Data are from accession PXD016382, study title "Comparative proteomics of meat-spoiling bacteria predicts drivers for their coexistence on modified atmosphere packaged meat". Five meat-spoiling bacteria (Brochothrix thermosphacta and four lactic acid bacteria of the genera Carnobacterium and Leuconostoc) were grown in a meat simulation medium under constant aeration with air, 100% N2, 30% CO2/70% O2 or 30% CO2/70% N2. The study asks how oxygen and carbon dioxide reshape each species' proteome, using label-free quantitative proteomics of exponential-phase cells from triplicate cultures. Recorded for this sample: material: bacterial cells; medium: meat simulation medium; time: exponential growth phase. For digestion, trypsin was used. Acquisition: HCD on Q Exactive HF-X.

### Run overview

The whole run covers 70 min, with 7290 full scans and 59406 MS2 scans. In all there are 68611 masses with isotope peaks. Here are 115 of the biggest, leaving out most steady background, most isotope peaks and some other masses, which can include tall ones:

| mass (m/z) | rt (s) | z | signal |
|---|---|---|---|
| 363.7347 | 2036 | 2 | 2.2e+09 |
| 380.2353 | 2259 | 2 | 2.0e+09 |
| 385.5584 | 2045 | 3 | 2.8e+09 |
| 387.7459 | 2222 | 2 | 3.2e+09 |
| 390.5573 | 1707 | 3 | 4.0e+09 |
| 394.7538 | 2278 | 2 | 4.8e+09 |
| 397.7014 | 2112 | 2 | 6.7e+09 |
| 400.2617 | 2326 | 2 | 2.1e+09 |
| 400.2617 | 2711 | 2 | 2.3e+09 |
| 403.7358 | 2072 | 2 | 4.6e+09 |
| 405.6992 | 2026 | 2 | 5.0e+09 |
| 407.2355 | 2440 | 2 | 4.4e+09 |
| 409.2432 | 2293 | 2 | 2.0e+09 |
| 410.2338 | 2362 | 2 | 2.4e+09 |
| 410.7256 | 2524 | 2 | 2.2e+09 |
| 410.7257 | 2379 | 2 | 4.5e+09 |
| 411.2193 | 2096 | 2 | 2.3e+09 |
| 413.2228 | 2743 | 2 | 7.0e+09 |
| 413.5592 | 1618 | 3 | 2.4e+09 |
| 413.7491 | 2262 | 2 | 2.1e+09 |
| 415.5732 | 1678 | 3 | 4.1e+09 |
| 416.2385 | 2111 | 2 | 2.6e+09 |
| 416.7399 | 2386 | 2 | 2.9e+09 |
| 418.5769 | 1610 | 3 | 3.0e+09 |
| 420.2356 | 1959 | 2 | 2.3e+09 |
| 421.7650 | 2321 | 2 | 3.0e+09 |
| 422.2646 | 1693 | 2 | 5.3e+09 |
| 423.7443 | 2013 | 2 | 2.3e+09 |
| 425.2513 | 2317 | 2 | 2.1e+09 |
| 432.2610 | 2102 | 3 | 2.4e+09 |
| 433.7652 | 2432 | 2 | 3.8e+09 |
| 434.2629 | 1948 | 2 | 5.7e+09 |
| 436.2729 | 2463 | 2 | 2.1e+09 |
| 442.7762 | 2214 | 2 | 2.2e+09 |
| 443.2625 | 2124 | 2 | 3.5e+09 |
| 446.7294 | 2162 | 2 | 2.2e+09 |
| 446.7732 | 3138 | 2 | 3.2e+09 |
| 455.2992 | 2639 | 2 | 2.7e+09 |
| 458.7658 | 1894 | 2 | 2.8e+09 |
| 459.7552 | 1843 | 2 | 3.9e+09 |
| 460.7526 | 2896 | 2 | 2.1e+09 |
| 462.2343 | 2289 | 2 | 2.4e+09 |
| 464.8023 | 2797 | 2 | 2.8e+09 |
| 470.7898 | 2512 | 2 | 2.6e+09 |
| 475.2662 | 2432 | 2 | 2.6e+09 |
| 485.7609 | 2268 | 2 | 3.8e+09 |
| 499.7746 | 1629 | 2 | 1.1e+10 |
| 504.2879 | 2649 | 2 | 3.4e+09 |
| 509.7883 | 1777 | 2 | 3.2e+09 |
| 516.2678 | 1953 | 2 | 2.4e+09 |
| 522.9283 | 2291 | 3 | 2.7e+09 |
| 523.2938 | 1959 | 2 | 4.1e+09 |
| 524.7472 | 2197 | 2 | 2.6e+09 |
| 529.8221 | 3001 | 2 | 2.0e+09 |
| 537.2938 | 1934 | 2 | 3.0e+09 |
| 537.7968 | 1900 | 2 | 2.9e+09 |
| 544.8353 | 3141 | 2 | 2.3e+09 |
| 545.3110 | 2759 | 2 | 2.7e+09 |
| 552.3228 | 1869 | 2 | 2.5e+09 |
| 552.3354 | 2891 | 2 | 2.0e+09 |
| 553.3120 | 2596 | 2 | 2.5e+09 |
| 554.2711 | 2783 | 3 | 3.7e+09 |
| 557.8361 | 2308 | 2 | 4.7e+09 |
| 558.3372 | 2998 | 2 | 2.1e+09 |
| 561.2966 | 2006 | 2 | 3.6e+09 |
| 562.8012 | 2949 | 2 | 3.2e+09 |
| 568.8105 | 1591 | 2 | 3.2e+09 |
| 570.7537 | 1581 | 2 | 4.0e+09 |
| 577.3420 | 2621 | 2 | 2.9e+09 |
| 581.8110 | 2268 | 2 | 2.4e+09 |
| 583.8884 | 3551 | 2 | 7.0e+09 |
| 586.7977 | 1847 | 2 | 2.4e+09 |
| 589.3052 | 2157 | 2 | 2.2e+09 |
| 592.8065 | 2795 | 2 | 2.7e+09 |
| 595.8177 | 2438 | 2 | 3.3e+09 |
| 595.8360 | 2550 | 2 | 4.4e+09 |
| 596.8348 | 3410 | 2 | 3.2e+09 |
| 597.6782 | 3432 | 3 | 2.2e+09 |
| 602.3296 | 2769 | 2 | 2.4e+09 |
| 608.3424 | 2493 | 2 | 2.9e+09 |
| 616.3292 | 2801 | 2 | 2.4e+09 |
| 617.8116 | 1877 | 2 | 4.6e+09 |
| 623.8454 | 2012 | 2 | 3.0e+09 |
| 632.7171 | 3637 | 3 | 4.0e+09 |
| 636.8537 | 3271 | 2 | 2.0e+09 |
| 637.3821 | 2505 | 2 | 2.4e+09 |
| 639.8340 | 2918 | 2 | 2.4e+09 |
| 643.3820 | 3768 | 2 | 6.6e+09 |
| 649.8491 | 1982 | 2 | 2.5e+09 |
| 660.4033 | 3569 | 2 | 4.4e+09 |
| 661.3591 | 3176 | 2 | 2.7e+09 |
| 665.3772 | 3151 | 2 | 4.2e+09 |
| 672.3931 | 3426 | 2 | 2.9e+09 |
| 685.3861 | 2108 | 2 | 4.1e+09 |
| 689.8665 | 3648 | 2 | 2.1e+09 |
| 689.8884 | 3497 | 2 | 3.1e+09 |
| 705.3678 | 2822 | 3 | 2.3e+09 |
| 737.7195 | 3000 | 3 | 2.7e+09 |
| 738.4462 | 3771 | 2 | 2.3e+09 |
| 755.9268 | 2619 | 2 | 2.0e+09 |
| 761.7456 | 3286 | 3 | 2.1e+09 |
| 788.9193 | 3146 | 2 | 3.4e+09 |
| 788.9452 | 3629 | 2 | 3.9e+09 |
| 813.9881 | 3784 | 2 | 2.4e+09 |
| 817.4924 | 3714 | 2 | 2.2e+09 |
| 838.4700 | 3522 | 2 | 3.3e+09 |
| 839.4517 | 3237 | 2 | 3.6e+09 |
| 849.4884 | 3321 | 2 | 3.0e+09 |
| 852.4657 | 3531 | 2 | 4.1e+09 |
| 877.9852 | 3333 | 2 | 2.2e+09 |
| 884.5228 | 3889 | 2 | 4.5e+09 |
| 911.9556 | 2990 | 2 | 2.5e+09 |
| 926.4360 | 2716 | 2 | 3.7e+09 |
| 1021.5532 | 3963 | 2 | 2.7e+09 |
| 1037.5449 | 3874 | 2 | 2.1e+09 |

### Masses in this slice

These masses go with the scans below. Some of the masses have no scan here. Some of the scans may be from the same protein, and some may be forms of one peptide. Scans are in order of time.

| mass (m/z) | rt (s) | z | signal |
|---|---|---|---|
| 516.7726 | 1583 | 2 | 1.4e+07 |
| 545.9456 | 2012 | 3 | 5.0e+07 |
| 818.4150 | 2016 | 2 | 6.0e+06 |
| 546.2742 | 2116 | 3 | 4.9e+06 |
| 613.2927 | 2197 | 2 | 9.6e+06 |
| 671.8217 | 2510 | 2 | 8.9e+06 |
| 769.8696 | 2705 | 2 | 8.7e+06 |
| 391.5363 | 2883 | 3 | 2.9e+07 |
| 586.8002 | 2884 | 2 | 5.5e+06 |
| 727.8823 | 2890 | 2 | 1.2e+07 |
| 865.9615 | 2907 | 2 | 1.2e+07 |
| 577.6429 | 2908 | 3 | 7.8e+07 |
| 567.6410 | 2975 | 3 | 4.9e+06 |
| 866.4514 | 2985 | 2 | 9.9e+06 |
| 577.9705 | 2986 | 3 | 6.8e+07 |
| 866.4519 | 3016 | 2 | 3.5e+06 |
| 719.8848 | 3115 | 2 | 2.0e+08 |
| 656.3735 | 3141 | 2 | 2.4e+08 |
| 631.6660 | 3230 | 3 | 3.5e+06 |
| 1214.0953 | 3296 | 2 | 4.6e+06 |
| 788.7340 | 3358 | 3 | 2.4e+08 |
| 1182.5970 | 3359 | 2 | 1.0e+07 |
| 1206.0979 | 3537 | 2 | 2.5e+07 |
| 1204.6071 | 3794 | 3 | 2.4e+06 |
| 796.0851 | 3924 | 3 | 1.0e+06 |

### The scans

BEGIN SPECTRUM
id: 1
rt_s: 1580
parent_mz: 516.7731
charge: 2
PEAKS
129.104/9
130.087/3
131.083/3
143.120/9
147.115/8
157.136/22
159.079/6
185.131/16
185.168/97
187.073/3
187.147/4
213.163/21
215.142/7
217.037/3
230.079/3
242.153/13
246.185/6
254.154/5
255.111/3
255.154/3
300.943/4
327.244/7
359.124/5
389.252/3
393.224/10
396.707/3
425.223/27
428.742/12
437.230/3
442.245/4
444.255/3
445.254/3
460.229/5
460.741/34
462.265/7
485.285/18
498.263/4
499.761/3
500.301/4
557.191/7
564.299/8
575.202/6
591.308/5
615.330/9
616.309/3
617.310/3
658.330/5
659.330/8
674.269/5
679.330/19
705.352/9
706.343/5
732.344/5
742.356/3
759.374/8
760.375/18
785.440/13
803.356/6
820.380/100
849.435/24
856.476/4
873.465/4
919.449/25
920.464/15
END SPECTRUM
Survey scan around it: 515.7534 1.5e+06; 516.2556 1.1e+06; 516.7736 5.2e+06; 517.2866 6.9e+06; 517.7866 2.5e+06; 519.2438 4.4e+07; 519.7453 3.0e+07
Matches: {"IVN[+0.9840]NESEVK": "75%", "IVNN[+0.9840]ESEVK": "25%"}
Localization is not certain.
Labelled peaks for the leading candidate: {"820.380": "y7", "185.168": "a2", "919.449": "y8", "213.163": "b2", "129.104": "y1-H2O", "705.352": "y6", "147.115": "y1", "462.265": "y4", "246.185": "y2", "803.356": "y7-NH3", "591.308": "y5", "359.124": "int(N[+0.9840]NE)", "460.229": "y8++", "130.087": "y1-NH3", "230.079": "int(N[+0.9840]N)", "444.255": "y4-H2O"}

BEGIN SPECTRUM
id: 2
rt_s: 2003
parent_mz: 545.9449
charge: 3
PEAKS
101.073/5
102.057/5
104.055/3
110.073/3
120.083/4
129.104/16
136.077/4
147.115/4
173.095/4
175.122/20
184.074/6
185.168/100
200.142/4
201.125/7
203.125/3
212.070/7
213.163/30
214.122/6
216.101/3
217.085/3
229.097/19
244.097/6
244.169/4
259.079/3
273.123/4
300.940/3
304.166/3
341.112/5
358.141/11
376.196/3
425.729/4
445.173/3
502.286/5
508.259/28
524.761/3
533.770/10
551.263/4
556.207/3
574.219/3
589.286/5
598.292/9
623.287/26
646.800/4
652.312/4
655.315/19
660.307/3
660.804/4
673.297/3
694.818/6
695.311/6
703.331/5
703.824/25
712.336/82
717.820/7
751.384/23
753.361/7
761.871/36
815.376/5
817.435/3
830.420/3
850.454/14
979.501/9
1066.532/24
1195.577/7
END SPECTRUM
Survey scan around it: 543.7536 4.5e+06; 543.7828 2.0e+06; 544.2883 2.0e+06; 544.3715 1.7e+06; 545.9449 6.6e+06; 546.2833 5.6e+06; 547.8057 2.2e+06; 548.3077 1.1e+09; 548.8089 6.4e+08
Matches: {"IVNNESEVKDGFER": "99%"}
Labelled peaks: {"185.168": "a2", "712.336": "y12++", "761.871": "y13++", "213.163": "b2", "508.259": "y4", "623.287": "y5", "703.824": "y12-NH3++", "1066.532": "y9", "751.384": "y6", "175.122": "y1", "655.315": "y11++", "229.097": "int(NN)", "850.454": "y7", "358.141": "int(NNE)", "533.770": "y9++", "598.292": "y10++", "979.501": "y8", "753.361": "y13-NH3++", "1195.577": "y10", "244.097": "int(NE)", "214.122": "int(VN)", "589.286": "y10-H2O++", "703.331": "y12-H2O++", "102.057": "imm. E", "120.083": "imm. F", "425.729": "y7++", "646.800": "y11-NH3++", "304.166": "y2", "524.761": "y9-H2O++", "216.101": "int(NE-CO)", "445.173": "int(NNES)", "217.085": "int(ES)", "376.196": "y6++"}

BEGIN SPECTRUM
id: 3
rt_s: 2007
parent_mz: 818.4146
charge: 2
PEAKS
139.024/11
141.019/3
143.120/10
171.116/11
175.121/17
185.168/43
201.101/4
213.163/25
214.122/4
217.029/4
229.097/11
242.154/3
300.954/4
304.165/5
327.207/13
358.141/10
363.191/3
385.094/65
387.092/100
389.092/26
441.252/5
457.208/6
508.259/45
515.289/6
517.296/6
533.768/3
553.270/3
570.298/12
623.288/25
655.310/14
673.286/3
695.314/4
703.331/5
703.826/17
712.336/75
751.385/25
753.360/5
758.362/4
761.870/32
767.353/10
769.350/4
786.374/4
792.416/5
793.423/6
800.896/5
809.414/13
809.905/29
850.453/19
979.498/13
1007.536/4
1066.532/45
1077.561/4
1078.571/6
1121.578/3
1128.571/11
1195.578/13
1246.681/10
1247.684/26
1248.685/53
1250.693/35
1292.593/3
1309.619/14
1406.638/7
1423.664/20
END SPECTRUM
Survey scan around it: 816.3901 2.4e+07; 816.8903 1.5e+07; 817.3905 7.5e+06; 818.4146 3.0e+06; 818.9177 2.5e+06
Same neutral mass as scan 2, at another charge and at about the same time. Recurring here: scan 2's y7, y8, y9, y9++, y10, y11++, y12++ and y13++.
Matches: {"IVNNESEVKDGFER": "99%"}
Labelled peaks: {"712.336": "y12++", "1066.532": "y9", "508.259": "y4", "185.168": "a2", "761.870": "y13++", "809.905": "parent-NH3++", "623.288": "y5", "213.163": "b2", "751.385": "y6", "1423.664": "y12", "850.453": "y7", "175.121": "y1", "703.826": "y12-NH3++", "655.310": "y11++", "1309.619": "y11", "809.414": "parent-H2O++", "327.207": "b3", "1195.578": "y10", "979.498": "y8", "570.298": "b5", "229.097": "int(NN)", "1128.571": "b10", "358.141": "int(NNE)", "1406.638": "y12-NH3", "457.208": "int(VNNE)", "703.331": "y12-H2O++", "753.360": "y13-NH3++", "304.165": "y2", "441.252": "b4", "214.122": "int(VN)", "786.374": "b7", "769.350": "b7-NH3", "201.101": "int(NN-CO)", "553.270": "b5-NH3", "533.768": "y9++", "1292.593": "y11-NH3"}

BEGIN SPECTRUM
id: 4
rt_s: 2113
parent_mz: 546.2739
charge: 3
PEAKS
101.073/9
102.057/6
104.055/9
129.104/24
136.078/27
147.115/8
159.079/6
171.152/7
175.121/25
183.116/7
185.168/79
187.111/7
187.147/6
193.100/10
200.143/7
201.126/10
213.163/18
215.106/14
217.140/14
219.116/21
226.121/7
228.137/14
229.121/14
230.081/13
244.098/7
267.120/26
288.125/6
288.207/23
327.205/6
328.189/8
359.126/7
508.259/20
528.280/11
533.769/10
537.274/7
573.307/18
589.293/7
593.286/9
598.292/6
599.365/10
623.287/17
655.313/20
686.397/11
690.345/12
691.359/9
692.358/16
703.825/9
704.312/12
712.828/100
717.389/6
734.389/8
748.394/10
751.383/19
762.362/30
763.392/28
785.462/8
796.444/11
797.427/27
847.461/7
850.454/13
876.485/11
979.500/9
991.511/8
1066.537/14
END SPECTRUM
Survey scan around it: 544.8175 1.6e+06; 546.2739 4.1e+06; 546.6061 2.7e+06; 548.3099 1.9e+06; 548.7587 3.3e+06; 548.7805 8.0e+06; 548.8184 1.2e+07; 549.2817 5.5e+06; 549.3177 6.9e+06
Relative to scan 3, this peptide measures about 0.99 Da heavier. Shared peaks include that scan's y4, y5, y6, y7, y8, y9, y9++ and y11++. Moved by the same mass, divided by the ion's charge: that scan's b3 to 328.189, y12++ to 712.828, y13++ to 762.362.
Matches: {"IVN[+0.9840]NESEVKDGFER": "95%"}
Labelled peaks: {"712.828": "y12++", "185.168": "a2", "762.362": "y13++", "175.121": "y1", "655.313": "y11++", "508.259": "y4", "751.383": "y6", "213.163": "b2", "623.287": "y5", "1066.537": "y9", "229.121": "int(EV)", "215.106": "int(VN[+0.9840])", "850.454": "y7", "230.081": "int(N[+0.9840]N)", "704.312": "y12-NH3++", "533.769": "y9++", "201.126": "int(EV-CO)", "979.500": "y8", "703.825": "y12-H2O++", "328.189": "b3", "187.111": "int(VN[+0.9840]-CO)", "244.098": "int(NE)", "226.121": "y3++", "359.126": "int(N[+0.9840]NE)", "598.292": "y10++", "102.057": "imm. E"}

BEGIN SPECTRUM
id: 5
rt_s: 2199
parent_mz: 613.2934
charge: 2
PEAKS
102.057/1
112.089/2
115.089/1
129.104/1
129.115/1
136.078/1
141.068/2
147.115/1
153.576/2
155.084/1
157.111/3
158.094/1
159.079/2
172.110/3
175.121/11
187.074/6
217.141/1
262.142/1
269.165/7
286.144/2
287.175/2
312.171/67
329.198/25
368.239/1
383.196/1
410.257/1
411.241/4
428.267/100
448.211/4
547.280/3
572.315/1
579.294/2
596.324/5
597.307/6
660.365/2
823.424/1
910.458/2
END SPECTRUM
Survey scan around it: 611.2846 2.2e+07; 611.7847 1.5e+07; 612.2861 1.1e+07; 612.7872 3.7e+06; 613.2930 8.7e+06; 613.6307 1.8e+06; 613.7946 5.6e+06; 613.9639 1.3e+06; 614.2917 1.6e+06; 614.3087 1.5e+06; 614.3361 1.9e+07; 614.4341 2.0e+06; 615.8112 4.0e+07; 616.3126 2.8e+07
Matches: {"ADESYLVGEDK": "90%"}
Labelled peaks: {"187.074": "b2", "448.211": "y4", "547.280": "y5", "660.365": "y6", "159.079": "a2", "910.458": "y8", "262.142": "y2", "129.104": "y1-H2O", "823.424": "y7", "102.057": "imm. E", "147.115": "y1", "136.078": "imm. Y"}

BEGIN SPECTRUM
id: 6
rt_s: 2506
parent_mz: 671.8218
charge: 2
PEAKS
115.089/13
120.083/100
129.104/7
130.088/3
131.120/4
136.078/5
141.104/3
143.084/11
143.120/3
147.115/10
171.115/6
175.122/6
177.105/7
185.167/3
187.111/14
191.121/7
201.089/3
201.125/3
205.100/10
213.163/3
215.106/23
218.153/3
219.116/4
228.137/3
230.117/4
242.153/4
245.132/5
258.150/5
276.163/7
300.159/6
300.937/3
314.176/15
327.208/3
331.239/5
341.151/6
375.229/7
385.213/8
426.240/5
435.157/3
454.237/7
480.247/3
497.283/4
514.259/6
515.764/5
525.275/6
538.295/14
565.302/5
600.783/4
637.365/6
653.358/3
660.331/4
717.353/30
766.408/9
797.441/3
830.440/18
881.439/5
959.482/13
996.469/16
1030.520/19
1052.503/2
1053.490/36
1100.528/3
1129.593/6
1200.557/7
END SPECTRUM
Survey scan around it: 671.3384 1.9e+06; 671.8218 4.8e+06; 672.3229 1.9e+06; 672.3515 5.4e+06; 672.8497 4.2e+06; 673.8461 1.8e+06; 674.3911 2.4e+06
Matches: {"AAFGN[+0.9840]DEVYVEK": "99%"}
Labelled peaks: {"120.083": "imm. F", "1053.490": "y9", "996.469": "y8", "538.295": "y4", "115.089": "a2", "143.084": "b2", "147.115": "y1", "205.100": "int(FG)", "766.408": "y6", "129.104": "y1-H2O", "375.229": "y3", "191.121": "int(AF-CO)", "1200.557": "y10", "276.163": "y2", "177.105": "int(FG-CO)", "637.365": "y5", "881.439": "y7", "258.150": "y2-H2O", "136.078": "imm. Y", "600.783": "y10++", "219.116": "int(AF)", "130.088": "y1-NH3", "435.157": "int(FGN[+0.9840]D)"}

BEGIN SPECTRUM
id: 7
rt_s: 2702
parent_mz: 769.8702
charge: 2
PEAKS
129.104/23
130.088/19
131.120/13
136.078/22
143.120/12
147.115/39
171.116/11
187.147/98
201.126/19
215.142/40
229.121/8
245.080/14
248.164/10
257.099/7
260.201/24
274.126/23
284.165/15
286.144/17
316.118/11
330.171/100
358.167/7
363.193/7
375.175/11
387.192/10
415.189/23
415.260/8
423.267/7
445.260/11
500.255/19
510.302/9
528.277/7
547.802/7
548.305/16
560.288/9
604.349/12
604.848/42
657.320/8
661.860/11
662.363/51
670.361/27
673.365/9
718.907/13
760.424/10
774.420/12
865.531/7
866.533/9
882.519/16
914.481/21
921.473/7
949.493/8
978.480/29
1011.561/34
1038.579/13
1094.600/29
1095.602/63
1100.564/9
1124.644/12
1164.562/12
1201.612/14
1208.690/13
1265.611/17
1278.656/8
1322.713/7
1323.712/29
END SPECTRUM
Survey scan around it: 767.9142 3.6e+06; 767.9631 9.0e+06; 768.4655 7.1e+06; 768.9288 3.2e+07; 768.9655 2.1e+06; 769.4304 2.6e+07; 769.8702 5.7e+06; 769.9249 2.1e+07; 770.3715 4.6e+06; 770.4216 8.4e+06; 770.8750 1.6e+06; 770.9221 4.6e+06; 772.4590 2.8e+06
Matches: {"IC[+57.0215]TWGM[+15.9949]TLDQAAR": "90%"}
Labelled peaks: {"978.480": "y9", "274.126": "b2", "914.481": "y9-CH4SO", "1265.611": "y11", "1201.612": "y11-CH4SO", "1164.562": "y10", "774.420": "y7", "375.175": "b3", "445.260": "y4", "1100.564": "y10-CH4SO", "673.365": "y6", "560.288": "y5"}
Probably co-isolated: VADEIEIVGIHDTK (2+, m/z 769.92): y1 147.115, b2 171.116, y2 248.164, b3 286.144, y3 363.193, b4 415.189, y4 500.255, b5 528.277, b6 657.320, y6 670.361, y8 882.519, y9 1011.561, y10 1124.644

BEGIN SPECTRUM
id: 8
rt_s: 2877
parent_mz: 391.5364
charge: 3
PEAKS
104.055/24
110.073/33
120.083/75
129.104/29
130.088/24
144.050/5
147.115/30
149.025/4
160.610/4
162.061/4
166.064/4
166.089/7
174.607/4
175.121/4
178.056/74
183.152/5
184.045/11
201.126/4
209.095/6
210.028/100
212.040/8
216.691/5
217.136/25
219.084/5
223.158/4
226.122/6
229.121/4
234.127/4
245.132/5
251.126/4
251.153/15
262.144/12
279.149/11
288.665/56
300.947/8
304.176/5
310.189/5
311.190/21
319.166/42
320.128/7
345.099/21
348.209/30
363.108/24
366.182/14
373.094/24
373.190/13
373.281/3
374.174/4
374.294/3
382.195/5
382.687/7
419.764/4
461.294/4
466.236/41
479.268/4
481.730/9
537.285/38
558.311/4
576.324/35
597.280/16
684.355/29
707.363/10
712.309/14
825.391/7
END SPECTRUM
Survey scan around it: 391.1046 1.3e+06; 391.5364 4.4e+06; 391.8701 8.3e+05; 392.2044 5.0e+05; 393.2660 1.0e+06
Matches: {"PIHLDMFGDK": "99%"}
Labelled peaks: {"120.083": "imm. F", "288.665": "b5++", "319.166": "y3", "466.236": "y4", "576.324": "b5", "110.073": "imm. H", "348.209": "b3", "147.115": "y1", "129.104": "y1-H2O", "130.088": "y1-NH3", "104.055": "imm. M", "597.280": "y5", "251.153": "int(IH)", "712.309": "y6", "366.182": "int(HLD)", "262.144": "y2", "707.363": "b6", "481.730": "y8++", "825.391": "y7", "320.128": "int(FGD)", "183.152": "a2", "479.268": "int(IHLD)", "229.121": "int(LD)", "223.158": "int(IH-CO)", "174.607": "b3++", "461.294": "b4", "201.126": "int(LD-CO)", "558.311": "b5-H2O"}

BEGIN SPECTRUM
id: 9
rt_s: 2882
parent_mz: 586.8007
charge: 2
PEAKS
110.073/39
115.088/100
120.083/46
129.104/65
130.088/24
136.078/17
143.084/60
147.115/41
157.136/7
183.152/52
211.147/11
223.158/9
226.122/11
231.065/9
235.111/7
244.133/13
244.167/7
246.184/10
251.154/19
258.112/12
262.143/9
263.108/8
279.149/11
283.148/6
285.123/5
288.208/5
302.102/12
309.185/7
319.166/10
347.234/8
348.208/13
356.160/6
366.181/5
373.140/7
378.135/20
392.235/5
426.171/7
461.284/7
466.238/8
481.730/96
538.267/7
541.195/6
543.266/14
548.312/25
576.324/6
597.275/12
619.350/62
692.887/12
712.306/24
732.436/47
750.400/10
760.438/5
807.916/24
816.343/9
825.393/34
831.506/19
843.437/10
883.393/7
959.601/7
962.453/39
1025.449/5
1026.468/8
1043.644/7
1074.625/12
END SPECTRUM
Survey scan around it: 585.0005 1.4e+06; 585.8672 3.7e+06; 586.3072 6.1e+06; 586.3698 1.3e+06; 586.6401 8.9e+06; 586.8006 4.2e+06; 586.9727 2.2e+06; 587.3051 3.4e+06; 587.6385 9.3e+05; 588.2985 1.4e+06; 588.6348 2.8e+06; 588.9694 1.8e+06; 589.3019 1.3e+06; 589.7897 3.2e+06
Same neutral mass as scan 8, in a different charge state and at about the same time. Shared peaks include scan 8's y1, y2, y3, y4, y5, y6, y7 and y8++.
Matches: {"PIHLDMFGDK": "99%"}
Labelled peaks: {"481.730": "y8++", "129.104": "y1-H2O", "183.152": "a2", "120.083": "imm. F", "147.115": "y1", "962.453": "y8", "110.073": "imm. H", "825.393": "y7", "130.088": "y1-NH3", "712.306": "y6", "251.154": "int(IH)", "348.208": "b3", "244.133": "y2-H2O", "597.275": "y5", "211.147": "b2", "319.166": "y3", "262.143": "y2", "223.158": "int(IH-CO)", "466.238": "y4", "576.324": "b5", "366.181": "int(HLD)"}

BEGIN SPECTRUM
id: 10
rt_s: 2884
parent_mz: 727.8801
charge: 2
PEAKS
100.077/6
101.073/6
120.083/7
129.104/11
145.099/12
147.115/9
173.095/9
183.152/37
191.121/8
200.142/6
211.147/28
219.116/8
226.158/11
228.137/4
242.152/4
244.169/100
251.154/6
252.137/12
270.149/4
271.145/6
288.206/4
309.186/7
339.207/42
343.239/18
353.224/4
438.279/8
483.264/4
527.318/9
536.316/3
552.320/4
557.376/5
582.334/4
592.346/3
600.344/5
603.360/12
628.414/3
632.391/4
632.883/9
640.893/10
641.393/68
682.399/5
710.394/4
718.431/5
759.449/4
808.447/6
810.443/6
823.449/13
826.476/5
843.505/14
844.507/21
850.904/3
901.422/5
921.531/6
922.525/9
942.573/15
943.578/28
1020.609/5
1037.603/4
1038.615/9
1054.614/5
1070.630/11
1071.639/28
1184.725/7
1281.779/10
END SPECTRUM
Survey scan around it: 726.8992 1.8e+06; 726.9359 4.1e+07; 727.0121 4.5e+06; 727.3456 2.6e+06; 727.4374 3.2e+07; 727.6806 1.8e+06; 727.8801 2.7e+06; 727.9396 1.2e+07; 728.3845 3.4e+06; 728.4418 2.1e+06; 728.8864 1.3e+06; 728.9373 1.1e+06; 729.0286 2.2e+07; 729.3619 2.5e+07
Matches: {"AFANEVGYPIM[+15.9949]VK": "90%"}
Labelled peaks: {"823.449": "y7", "603.360": "y5", "129.104": "y1-H2O", "922.525": "y8", "147.115": "y1", "219.116": "b2", "191.121": "a2", "120.083": "imm. F", "759.449": "y7-CH4SO"}
Probably co-isolated: ATPLQVNTATIVPK (2+, m/z 726.93): b2 173.095, y2 244.169, b3 270.149, y3 343.239, y5 557.376, y6 628.414, y8 843.505, y9 942.573, y10 1070.630

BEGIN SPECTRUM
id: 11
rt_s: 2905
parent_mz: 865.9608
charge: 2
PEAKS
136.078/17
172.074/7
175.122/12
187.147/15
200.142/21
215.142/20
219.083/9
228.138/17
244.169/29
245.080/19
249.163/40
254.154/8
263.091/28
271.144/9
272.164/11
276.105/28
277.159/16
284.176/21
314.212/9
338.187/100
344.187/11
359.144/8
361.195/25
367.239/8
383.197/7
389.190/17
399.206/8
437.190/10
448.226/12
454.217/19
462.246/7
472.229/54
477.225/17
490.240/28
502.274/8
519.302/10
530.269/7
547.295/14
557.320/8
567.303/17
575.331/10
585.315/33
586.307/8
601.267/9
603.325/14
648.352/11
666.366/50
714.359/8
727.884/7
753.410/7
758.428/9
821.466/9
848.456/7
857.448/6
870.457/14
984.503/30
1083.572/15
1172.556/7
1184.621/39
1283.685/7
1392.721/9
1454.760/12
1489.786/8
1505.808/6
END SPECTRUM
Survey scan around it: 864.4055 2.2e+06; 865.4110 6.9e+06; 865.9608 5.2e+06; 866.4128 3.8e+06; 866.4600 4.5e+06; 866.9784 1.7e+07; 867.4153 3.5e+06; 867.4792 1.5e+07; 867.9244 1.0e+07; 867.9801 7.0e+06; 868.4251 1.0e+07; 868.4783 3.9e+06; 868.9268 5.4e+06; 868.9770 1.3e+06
Matches: {"YIGNVTVNGFPGIDHK": "99%"}
Labelled peaks: {"666.366": "y6", "249.163": "a2", "1184.621": "y11", "984.503": "y9", "284.176": "y2", "136.078": "imm. Y", "277.159": "b2", "1083.572": "y10", "870.457": "y8", "547.295": "b5", "448.226": "b4", "1454.760": "y14", "648.352": "y6-H2O", "519.302": "a5", "271.144": "int(GNV)", "399.206": "y3", "1283.685": "y12", "383.197": "int(PGID)", "530.269": "b5-NH3", "727.884": "y14++", "857.448": "parent-NH3++"}

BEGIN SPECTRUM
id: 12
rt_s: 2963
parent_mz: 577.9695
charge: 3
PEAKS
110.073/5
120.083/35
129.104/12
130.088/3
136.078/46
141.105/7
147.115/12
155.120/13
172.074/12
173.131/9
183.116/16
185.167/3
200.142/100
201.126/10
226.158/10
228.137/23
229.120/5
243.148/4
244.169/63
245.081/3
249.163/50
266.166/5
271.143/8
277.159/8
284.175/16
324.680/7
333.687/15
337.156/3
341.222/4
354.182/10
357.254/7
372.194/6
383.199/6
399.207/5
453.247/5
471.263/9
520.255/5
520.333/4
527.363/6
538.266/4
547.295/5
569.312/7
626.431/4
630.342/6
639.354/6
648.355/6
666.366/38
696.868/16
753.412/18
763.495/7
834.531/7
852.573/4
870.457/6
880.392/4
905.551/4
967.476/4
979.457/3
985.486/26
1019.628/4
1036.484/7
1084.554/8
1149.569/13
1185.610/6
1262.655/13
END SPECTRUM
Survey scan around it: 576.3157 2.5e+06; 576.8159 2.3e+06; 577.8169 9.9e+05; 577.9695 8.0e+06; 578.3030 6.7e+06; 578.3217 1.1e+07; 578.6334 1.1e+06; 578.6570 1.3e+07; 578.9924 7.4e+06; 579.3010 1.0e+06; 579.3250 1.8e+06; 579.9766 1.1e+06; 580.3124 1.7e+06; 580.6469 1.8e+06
Against scan 11, the neutral mass is about 0.98 Da heavier. The peaks in common include scan 11's b2, b5, y2, y3, y6 and y8. Shifted by that mass: that scan's y9 to 985.486, y10 to 1084.554, y11 to 1185.610.
Matches: {"YIGNVTVN[+0.9840]GFPGIDHK": "99%"}
Labelled peaks: {"249.163": "a2", "136.078": "imm. Y", "666.366": "y6", "120.083": "imm. F", "985.486": "y9", "284.175": "y2", "333.687": "y6++", "129.104": "y1-H2O", "147.115": "y1", "277.159": "b2", "1084.554": "y10", "271.143": "int(GNV)", "569.312": "y5", "324.680": "y6-H2O++", "383.199": "int(PGID)", "372.194": "int(GNVT)", "870.457": "y8", "1185.610": "y11", "648.355": "y6-H2O", "399.207": "y3", "547.295": "b5", "520.255": "int(PGIDH)", "266.166": "y2-H2O", "110.073": "imm. H", "967.476": "y9-H2O", "130.088": "y1-NH3"}

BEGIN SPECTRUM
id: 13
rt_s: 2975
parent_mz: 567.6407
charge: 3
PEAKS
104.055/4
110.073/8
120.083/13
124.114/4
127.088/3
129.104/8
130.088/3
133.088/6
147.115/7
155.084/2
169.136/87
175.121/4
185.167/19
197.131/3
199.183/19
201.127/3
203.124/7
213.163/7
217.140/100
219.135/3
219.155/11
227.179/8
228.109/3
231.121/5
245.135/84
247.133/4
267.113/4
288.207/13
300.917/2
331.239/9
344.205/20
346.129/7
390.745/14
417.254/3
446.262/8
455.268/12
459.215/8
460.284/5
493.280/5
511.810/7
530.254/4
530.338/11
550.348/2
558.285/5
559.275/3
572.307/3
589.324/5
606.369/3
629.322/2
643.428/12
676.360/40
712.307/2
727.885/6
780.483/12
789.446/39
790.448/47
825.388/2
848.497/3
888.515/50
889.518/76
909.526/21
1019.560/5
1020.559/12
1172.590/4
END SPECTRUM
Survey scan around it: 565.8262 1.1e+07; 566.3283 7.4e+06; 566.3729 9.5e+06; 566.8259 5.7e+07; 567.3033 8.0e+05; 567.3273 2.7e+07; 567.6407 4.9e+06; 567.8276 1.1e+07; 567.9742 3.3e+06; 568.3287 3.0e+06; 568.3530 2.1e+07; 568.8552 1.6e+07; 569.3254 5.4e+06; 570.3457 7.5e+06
Against scan 8, this peptide measures about 528.31 Da heavier. The peaks in common include scan 8's y1, y6 and y7.
Matches: {"FVGPKPIHLDMFGDK": "90%"}
Labelled peaks: {"120.083": "imm. F", "219.155": "a2", "110.073": "imm. H", "129.104": "y1-H2O", "147.115": "y1", "727.885": "y13++", "104.055": "imm. M", "1172.590": "y10", "130.088": "y1-NH3", "825.388": "y7", "712.307": "y6"}
Probably co-isolated: LIEHLLEIR (2+, m/z 568.35): y1 175.121, b2 227.179, y2 288.207, y3 417.254, b4 493.280, y4 530.338, b5 606.369, y6 780.483, b7 848.497, y7 909.526

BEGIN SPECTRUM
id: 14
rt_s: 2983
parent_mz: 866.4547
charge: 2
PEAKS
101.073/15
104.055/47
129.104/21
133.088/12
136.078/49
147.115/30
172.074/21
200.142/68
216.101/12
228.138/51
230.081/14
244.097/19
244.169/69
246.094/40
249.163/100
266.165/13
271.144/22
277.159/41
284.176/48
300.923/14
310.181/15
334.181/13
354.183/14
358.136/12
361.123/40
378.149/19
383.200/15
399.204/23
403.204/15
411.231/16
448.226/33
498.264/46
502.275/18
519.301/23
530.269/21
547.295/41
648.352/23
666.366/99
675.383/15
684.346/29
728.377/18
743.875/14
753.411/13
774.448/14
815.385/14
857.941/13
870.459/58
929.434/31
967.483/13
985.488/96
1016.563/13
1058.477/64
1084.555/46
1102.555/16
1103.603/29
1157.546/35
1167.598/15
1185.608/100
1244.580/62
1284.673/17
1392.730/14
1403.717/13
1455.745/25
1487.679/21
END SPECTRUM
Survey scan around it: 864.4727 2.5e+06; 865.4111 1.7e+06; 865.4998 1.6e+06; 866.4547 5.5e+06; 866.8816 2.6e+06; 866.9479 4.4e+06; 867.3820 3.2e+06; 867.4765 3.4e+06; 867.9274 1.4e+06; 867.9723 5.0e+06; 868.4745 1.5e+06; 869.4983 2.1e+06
Same neutral mass as scan 12, at another charge and at about the same time. The peaks in common include scan 12's y1, y2, y3, y6, y8, y9, y10 and y11.
Matches: {"YIGNVTVN[+0.9840]GFPGIDHK": "99%"}
Labelled peaks: {"249.163": "a2", "1185.608": "y11", "666.366": "y6", "985.488": "y9", "870.459": "y8", "136.078": "imm. Y", "284.176": "y2", "1084.555": "y10", "547.295": "b5", "277.159": "b2", "448.226": "b4", "147.115": "y1", "1455.745": "y14", "519.301": "a5", "648.352": "y6-H2O", "399.204": "y3", "271.144": "int(GNV)", "129.104": "y1-H2O", "172.074": "int(GN)", "530.269": "b5-NH3", "728.377": "y14++", "1284.673": "y12", "383.200": "int(PGID)", "1167.598": "y11-H2O", "334.181": "b3", "967.483": "y9-H2O", "857.941": "parent-NH3++", "266.165": "y2-H2O"}

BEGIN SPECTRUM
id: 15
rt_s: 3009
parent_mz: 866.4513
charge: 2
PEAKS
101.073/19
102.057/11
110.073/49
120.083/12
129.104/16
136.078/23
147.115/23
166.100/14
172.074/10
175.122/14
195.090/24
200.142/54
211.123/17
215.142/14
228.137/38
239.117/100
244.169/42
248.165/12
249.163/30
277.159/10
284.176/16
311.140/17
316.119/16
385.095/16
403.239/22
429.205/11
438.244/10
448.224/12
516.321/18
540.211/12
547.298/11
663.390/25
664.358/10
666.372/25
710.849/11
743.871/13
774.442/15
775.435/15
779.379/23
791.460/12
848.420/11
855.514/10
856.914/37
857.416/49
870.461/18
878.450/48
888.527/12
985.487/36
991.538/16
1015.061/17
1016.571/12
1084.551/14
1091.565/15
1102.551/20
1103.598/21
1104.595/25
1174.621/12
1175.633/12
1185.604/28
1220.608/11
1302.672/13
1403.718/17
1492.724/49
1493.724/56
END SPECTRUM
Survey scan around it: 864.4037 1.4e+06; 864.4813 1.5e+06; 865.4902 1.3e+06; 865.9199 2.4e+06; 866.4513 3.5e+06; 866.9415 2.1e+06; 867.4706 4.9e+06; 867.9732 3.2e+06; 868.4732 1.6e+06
The same neutral mass as scan 12, in a different charge state. The peaks in common include scan 12's b5, y1, y2, y6, y8, y9, y10 and y11.
Matches: {"YIGNVTVN[+0.9840]GFPGIDHK": "99%"}
Labelled peaks: {"110.073": "imm. H", "985.487": "y9", "249.163": "a2", "1185.604": "y11", "666.372": "y6", "147.115": "y1", "136.078": "imm. Y", "870.461": "y8", "129.104": "y1-H2O", "284.176": "y2", "1084.551": "y10", "448.224": "b4", "120.083": "imm. F", "1220.608": "b12", "547.298": "b5", "277.159": "b2"}

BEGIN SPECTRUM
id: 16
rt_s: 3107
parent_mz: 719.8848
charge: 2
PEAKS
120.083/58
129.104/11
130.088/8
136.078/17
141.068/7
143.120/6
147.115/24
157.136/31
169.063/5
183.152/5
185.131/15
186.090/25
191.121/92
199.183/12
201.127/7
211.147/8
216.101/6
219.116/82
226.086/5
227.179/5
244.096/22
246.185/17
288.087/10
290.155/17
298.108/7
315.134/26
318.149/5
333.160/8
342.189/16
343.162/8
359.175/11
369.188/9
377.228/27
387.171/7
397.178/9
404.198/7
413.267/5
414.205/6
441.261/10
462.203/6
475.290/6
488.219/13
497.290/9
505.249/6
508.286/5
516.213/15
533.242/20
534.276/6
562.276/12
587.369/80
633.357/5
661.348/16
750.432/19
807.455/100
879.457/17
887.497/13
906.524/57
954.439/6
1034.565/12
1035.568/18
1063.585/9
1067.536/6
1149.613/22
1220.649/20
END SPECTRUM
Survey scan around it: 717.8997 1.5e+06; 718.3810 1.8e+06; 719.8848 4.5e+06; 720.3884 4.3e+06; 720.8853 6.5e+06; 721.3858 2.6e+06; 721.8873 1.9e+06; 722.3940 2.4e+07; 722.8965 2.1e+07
Relative to scan 10, this peptide measures about 15.99 Da lighter. Shared peaks include that scan's b2 and y1. Shifted by that mass: that scan's y5 to 587.369, y7 to 807.455, y8 to 906.524.
Matches: {"AFANEVGYPIMVK": "99%"}
Labelled peaks: {"807.455": "y7", "191.121": "a2", "219.116": "b2", "587.369": "y5", "120.083": "imm. F", "906.524": "y8", "377.228": "y3", "315.134": "int(ANE)", "186.090": "int(AN)", "147.115": "y1", "1149.613": "y10", "244.096": "int(NE)", "1220.649": "y11", "533.242": "b5", "750.432": "y6", "1035.568": "y9", "246.185": "y2", "290.155": "b3", "136.078": "imm. Y", "342.189": "int(PIM)", "516.213": "b5-NH3", "129.104": "y1-H2O", "441.261": "int(PIMV)", "211.147": "int(PI)", "333.160": "int(FAN)", "130.088": "y1-NH3", "387.171": "b4-NH3", "404.198": "b4", "216.101": "int(NE-CO)", "414.205": "int(ANEV)", "462.203": "int(FANE)", "505.249": "a5", "183.152": "int(PI-CO)", "318.149": "int(GYP)", "226.086": "int(NE-H2O)"}

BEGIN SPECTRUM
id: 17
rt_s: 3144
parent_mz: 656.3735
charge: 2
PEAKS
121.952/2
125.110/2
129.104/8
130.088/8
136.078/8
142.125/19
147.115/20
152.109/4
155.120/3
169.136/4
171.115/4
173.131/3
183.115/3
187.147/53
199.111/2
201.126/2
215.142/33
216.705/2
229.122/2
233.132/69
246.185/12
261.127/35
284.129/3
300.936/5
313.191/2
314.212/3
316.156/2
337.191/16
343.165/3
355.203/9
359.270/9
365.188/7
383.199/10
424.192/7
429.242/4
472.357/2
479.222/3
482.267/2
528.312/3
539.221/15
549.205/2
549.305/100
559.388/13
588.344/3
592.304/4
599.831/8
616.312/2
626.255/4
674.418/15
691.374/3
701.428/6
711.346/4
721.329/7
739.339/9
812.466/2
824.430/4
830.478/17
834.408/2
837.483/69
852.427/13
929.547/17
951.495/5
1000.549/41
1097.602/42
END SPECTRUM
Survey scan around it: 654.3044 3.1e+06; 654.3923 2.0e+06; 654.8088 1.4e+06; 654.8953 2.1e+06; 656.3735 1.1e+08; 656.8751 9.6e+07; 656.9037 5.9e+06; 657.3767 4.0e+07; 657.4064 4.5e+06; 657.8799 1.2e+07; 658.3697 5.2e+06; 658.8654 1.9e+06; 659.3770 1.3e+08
Matches: {"ITPYYDSLLVK": "99%"}
Labelled peaks: {"549.305": "y9++", "837.483": "y7", "233.132": "int(PY-CO)", "187.147": "a2", "1097.602": "y9", "1000.549": "y8", "261.127": "int(PY)", "215.142": "b2", "147.115": "y1", "674.418": "y6", "539.221": "int(PYYD)", "559.388": "y5", "246.185": "y2", "359.270": "y3", "739.339": "int(PYYDSL)", "130.088": "y1-NH3", "136.078": "imm. Y", "599.831": "y10++", "129.104": "y1-H2O", "424.192": "int(PYY)", "626.255": "int(PYYDS)", "429.242": "int(DSLL)", "171.115": "int(TP-CO)", "173.131": "int(SL-CO)", "183.115": "int(SL-H2O)", "314.212": "int(SLL)", "479.222": "int(YDSL)", "316.156": "int(DSL)", "199.111": "int(TP)", "472.357": "y4", "201.126": "int(SL)"}

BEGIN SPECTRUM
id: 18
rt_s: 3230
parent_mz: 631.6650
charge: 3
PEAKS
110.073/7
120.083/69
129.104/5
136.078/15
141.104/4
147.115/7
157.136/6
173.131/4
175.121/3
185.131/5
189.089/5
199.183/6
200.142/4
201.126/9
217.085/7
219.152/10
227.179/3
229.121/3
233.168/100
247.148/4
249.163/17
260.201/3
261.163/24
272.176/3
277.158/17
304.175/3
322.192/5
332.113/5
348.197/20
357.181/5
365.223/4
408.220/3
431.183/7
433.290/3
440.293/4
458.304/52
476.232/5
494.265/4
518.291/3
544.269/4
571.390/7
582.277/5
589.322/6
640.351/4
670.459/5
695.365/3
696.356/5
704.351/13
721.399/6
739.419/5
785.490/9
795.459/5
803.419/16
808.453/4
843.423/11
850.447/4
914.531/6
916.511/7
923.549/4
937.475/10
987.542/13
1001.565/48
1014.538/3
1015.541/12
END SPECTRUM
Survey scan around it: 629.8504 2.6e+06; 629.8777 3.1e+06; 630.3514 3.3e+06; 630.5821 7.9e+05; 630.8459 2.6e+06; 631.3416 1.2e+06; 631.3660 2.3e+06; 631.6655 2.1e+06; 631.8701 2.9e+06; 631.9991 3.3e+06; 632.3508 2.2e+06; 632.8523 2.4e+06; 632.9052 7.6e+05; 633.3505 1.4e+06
Matches: {"AIHPGYGFLSENLEFAK": "99%"}
Labelled peaks: {"120.083": "imm. F", "348.197": "y3-NH3", "136.078": "imm. Y", "843.423": "b8", "937.475": "y8", "201.126": "y2-NH3", "110.073": "imm. H", "147.115": "y1", "157.136": "a2", "721.399": "y6", "129.104": "y1-H2O", "185.131": "b2", "696.356": "b7", "357.181": "int(ENL)", "322.192": "b3", "365.223": "y3", "494.265": "y4", "850.447": "y7", "200.142": "y2-H2O"}

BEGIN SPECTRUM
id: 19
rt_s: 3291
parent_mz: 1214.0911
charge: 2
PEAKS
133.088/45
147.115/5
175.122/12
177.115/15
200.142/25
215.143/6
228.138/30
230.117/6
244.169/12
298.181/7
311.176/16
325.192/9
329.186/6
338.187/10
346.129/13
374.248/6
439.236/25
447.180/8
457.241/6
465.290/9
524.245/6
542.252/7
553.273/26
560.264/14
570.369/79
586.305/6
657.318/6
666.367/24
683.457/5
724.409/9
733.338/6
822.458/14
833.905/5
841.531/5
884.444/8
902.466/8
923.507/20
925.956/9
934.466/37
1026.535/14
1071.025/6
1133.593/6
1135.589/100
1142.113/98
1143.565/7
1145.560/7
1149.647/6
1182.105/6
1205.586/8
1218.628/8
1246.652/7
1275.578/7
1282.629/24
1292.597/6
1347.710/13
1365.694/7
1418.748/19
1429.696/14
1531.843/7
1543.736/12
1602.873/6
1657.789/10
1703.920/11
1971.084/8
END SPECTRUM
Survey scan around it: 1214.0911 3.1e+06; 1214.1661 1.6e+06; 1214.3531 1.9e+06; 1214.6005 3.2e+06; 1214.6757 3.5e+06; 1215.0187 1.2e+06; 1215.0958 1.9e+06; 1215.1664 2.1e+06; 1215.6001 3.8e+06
Matches: {"ITTEDPLNNFM[+15.9949]PDTGVINTYR": "99%"}
Labelled peaks: {"1135.589": "y10", "934.466": "y16++", "228.138": "int(LN)", "200.142": "int(LN-CO)", "439.236": "y3", "1282.629": "y11", "666.367": "y5", "923.507": "y8", "311.176": "int(INT-H2O)", "1429.696": "y12", "822.458": "y7", "560.264": "b5", "346.129": "int(TED)", "1543.736": "y13", "175.122": "y1", "1657.789": "y14", "338.187": "y2", "325.192": "int(PLN)", "925.956": "y16-NH3++", "1205.586": "parent-NH3++", "447.180": "int(TTED)", "902.466": "y16-CH4SO++", "1218.628": "y11-CH4SO", "884.444": "b8", "1145.560": "b10", "298.181": "b3-H2O", "1275.578": "b11-NH3", "542.252": "b5-H2O", "1365.694": "y12-CH4SO", "586.305": "int(PLNNF)", "215.143": "b2", "329.186": "int(INT)", "1292.597": "b11", "657.318": "b6"}

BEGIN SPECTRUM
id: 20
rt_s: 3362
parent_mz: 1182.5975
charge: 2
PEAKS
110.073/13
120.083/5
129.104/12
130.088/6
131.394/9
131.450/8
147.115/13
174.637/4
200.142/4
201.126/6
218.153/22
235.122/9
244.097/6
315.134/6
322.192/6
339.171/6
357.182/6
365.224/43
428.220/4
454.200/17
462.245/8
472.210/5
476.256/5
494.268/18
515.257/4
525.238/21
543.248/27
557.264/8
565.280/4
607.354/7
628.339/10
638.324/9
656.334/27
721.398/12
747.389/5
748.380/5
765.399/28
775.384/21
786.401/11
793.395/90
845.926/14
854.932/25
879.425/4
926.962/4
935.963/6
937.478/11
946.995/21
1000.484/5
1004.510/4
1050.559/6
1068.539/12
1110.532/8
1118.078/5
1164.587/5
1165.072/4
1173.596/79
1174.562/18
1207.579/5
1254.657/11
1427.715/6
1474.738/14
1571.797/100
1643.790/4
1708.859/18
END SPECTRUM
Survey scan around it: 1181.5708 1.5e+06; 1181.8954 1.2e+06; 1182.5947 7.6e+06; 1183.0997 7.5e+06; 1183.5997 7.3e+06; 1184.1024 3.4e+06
Relative to scan 18, the neutral mass is about 471.21 Da heavier. The peaks in common include scan 18's y1, y3, y4, y6 and y8. Shifted by that mass: that scan's b2 to 656.334 (b7 here), b3 to 793.395 (b8 here).
Matches: {"EVGADAIHPGYGFLSENLEFAK": "99%"}
Labelled peaks: {"1571.797": "y14", "793.395": "b8", "1173.596": "parent-H2O++", "365.224": "y3", "765.399": "a8", "656.334": "b7", "543.248": "b6", "854.932": "y15++", "218.153": "y2", "775.384": "b8-H2O", "525.238": "b6-H2O", "946.995": "y17++", "494.268": "y4", "1708.859": "y15", "454.200": "b5-H2O", "1474.738": "y13", "845.926": "y15-H2O++", "147.115": "y1", "110.073": "imm. H", "1068.539": "y20++", "129.104": "y1-H2O", "721.398": "y6", "1254.657": "y11", "937.478": "y8", "786.401": "y14++", "628.339": "a7", "235.122": "int(HP)", "638.324": "b7-H2O", "1110.532": "b11", "607.354": "y5", "201.126": "a2", "130.088": "y1-NH3", "1050.559": "y9", "322.192": "int(AIH)", "244.097": "int(EN)", "1427.715": "b14", "339.171": "b4-H2O", "935.963": "b18++", "315.134": "int(GADA)", "357.182": "b4", "472.210": "b5", "476.256": "y4-H2O", "1118.078": "y21++", "120.083": "imm. F", "1000.484": "b19++", "515.257": "a6", "1004.510": "y18++", "879.425": "b17++", "926.962": "b18-H2O++", "200.142": "y2-H2O", "1643.790": "b16"}

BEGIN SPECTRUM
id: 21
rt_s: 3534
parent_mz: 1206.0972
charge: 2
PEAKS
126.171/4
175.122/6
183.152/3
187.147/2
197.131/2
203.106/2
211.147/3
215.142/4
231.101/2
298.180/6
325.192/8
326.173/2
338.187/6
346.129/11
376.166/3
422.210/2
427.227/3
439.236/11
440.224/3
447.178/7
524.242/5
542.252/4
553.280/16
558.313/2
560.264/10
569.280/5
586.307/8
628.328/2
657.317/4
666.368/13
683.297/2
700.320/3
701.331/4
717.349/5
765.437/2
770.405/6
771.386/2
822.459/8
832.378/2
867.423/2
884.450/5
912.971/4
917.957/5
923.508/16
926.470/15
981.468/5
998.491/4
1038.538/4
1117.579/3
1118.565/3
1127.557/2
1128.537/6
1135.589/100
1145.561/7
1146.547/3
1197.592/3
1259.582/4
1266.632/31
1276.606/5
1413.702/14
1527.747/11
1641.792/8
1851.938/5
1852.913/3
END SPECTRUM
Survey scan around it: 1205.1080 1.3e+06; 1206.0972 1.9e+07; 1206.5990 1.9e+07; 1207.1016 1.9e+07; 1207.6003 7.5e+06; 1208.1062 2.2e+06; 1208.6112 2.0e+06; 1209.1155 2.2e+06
Compared with scan 19, the neutral mass is about 15.99 Da lighter. The peaks in common include that scan's b10, y1, y2, y3, y5, y7, y8 and y10. Shifted by that mass: that scan's b11 to 1276.606, y11 to 1266.632, y12 to 1413.702, y13 to 1527.747, y14 to 1641.792.
Matches: {"ITTEDPLNNFMPDTGVINTYR": "99%"}
Labelled peaks: {"1135.589": "y10", "1266.632": "y11", "553.280": "y4", "923.508": "y8", "926.470": "y16++", "1413.702": "y12", "666.368": "y5", "439.236": "y3", "346.129": "int(TED)", "1527.747": "y13", "560.264": "b5", "325.192": "int(PLN)", "822.459": "y7", "586.307": "int(PLNNF)", "1641.792": "y14", "447.178": "int(TTED)", "1145.561": "b10", "175.122": "y1", "1128.537": "b10-NH3", "298.180": "b3-H2O", "770.405": "b7", "338.187": "y2", "1276.606": "b11", "1851.938": "y16", "717.349": "int(PLNNFM)", "884.450": "b8", "917.957": "y16-NH3++", "981.468": "b9-NH3", "657.317": "b6", "998.491": "b9", "215.142": "b2", "542.252": "b5-H2O", "1259.582": "b11-NH3", "1038.538": "y9", "211.147": "int(PL)", "1118.565": "y10-NH3", "183.152": "int(PL-CO)", "1197.592": "parent-NH3++", "1117.579": "y10-H2O", "376.166": "int(NNF)", "427.227": "b4-H2O", "231.101": "int(TE)", "765.437": "y6", "422.210": "y3-NH3", "187.147": "a2", "867.423": "b8-NH3", "197.131": "b2-H2O", "326.173": "int(DPL)", "203.106": "int(TT)", "1127.557": "b10-H2O"}

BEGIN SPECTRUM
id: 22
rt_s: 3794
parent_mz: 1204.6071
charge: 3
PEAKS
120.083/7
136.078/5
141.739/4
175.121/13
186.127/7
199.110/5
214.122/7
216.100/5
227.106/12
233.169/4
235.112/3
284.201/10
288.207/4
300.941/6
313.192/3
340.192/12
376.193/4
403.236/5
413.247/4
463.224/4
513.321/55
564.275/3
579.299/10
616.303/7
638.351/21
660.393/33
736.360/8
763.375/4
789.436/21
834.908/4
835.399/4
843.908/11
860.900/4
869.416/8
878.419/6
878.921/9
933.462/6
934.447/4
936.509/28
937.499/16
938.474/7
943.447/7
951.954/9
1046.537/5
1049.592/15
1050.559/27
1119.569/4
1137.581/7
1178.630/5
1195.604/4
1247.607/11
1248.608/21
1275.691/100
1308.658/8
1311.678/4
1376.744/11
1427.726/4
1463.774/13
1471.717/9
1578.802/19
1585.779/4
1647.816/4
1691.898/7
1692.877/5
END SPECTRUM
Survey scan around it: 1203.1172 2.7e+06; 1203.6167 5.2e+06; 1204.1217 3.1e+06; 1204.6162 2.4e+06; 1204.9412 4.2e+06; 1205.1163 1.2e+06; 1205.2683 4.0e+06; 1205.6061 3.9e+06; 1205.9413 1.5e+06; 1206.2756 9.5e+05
Matches: {"NVVEHPNFISGNYNTSFIDSTPELFEFPQLR": "99%"}
Labelled peaks: {"1275.691": "y10", "513.321": "y4", "660.393": "y5", "936.509": "y7", "1050.559": "b9", "789.436": "y6", "638.351": "y10++", "1578.802": "y13", "1049.592": "y8", "175.121": "y1", "1463.774": "y12", "227.106": "int(PE)", "340.192": "int(PEL)", "843.908": "b15++", "1376.744": "y11", "579.299": "b5", "878.921": "b16-NH3++", "951.954": "b17-H2O++", "1471.717": "b13", "736.360": "b13++", "1308.658": "b12", "1137.581": "b10", "186.127": "a2", "214.122": "b2", "616.303": "int(PELFE)", "120.083": "imm. F", "1691.898": "y14", "878.419": "b16-H2O++", "216.100": "int(NT)", "136.078": "imm. Y", "1178.630": "y9", "199.110": "int(TP)", "835.399": "b15-NH3++", "763.375": "int(PELFEF)", "1585.779": "y27++", "288.207": "y2", "376.193": "int(FID)", "834.908": "b15-H2O++", "463.224": "int(SFID)", "1119.569": "b10-H2O", "313.192": "b3", "235.112": "int(SF)"}

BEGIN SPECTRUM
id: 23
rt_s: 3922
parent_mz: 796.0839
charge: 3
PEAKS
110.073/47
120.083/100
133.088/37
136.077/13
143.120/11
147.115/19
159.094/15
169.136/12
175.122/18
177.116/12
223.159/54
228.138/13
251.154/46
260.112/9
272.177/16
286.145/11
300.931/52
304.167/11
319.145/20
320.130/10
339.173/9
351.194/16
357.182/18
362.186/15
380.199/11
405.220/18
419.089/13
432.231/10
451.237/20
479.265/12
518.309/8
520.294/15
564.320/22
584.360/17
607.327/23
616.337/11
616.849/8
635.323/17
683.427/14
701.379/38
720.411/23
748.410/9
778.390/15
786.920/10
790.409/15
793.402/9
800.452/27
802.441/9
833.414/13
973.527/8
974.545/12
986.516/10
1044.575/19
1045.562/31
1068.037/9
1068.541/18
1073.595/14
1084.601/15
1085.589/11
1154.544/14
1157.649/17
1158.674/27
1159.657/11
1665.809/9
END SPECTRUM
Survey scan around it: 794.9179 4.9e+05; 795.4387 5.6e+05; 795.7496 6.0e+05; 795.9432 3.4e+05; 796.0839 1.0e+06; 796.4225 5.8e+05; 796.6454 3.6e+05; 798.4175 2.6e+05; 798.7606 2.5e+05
Matches: {"HIEVQIFGDDFGNIVHLFER selected as M+1": "99%"}
Labelled peaks: {"120.083": "imm. F", "223.159": "a2", "110.073": "imm. H", "251.154": "b2", "701.379": "y5", "800.452": "y6", "720.411": "b6", "607.327": "b5", "564.320": "y4", "319.145": "int(FGN)", "451.237": "y3", "175.122": "y1", "1068.541": "y18++ 13C", "357.182": "int(EVQ)", "351.194": "y5++", "1084.601": "y9", "362.186": "b3-H2O", "1154.544": "b10", "833.414": "y14++", "228.138": "int(VQ)", "479.265": "b4", "616.337": "y10++", "380.199": "b3", "304.167": "y2", "320.130": "int(FGD)", "432.231": "int(FGNI)", "1665.809": "y14", "339.173": "int(EVQ-H2O)", "793.402": "b14++", "1068.037": "y18++"}

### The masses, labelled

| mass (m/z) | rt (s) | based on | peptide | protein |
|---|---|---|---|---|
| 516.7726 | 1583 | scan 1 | IVN[+0.9840]NESEVK (site uncertain) | Pyruvate carboxylase (A0A1D2LTM3) |
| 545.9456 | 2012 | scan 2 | IVNNESEVKDGFER | Pyruvate carboxylase (A0A1D2LTM3) |
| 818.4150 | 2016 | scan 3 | IVNNESEVKDGFER | Pyruvate carboxylase (A0A1D2LTM3) |
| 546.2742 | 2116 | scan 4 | IVN[+0.9840]NESEVKDGFER | Pyruvate carboxylase (A0A1D2LTM3) |
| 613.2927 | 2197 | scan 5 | ADESYLVGEDK | Pyruvate carboxylase (A0A1D2LTM3) |
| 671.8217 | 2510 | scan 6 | AAFGN[+0.9840]DEVYVEK | Pyruvate carboxylase (A0A1D2LTM3) |
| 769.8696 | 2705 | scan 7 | IC[+57.0215]TWGM[+15.9949]TLDQAAR | Pyruvate carboxylase (A0A1D2LTM3) |
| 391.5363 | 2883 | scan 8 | PIHLDMFGDK | Pyruvate carboxylase (A0A1D2LTM3) |
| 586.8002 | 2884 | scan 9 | PIHLDMFGDK | Pyruvate carboxylase (A0A1D2LTM3) |
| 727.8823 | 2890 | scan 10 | AFANEVGYPIM[+15.9949]VK | Pyruvate carboxylase (A0A1D2LTM3) |
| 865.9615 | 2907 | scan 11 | YIGNVTVNGFPGIDHK | Pyruvate carboxylase (A0A1D2LTM3) |
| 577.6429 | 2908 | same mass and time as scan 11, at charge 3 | YIGNVTVNGFPGIDHK | Pyruvate carboxylase (A0A1D2LTM3) |
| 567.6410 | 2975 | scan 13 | FVGPKPIHLDMFGDK | Pyruvate carboxylase (A0A1D2LTM3) |
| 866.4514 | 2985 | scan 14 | YIGNVTVN[+0.9840]GFPGIDHK | Pyruvate carboxylase (A0A1D2LTM3) |
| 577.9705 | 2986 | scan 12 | YIGNVTVN[+0.9840]GFPGIDHK | Pyruvate carboxylase (A0A1D2LTM3) |
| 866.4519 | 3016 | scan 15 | YIGNVTVN[+0.9840]GFPGIDHK | Pyruvate carboxylase (A0A1D2LTM3) |
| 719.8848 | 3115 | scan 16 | AFANEVGYPIMVK | Pyruvate carboxylase (A0A1D2LTM3) |
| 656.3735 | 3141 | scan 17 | ITPYYDSLLVK | Pyruvate carboxylase (A0A1D2LTM3) |
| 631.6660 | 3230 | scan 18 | AIHPGYGFLSENLEFAK | Pyruvate carboxylase (A0A1D2LTM3) |
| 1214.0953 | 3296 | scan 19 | ITTEDPLNNFM[+15.9949]PDTGVINTYR | Pyruvate carboxylase (A0A1D2LTM3) |
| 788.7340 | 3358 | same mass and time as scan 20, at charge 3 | EVGADAIHPGYGFLSENLEFAK | Pyruvate carboxylase (A0A1D2LTM3) |
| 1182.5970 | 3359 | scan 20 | EVGADAIHPGYGFLSENLEFAK | Pyruvate carboxylase (A0A1D2LTM3) |
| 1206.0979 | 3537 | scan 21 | ITTEDPLNNFMPDTGVINTYR | Pyruvate carboxylase (A0A1D2LTM3) |
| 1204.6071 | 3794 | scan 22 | NVVEHPNFISGNYNTSFIDSTPELFEFPQLR | Pyruvate carboxylase (A0A1D2LTM3) |
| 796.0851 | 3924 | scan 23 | HIEVQIFGDDFGNIVHLFER selected as M+1 | Pyruvate carboxylase (A0A1D2LTM3) |

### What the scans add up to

- Scans 1, 2, 3, 4, 5, 6, 7, 8, 9, 10, 11, 12, 13, 14, 15, 16, 17, 18, 19, 20, 21, 22 and 23: 15 peptides of Pyruvate carboxylase (CNY62_02285, A0A1D2LTM3). These scans cover residues 47-57, 75-96, 105-119, 149-161, 173-186, 193-204, 211-230, 347-367, 387-410, 433-463 and 472-487 of its 1144 residues.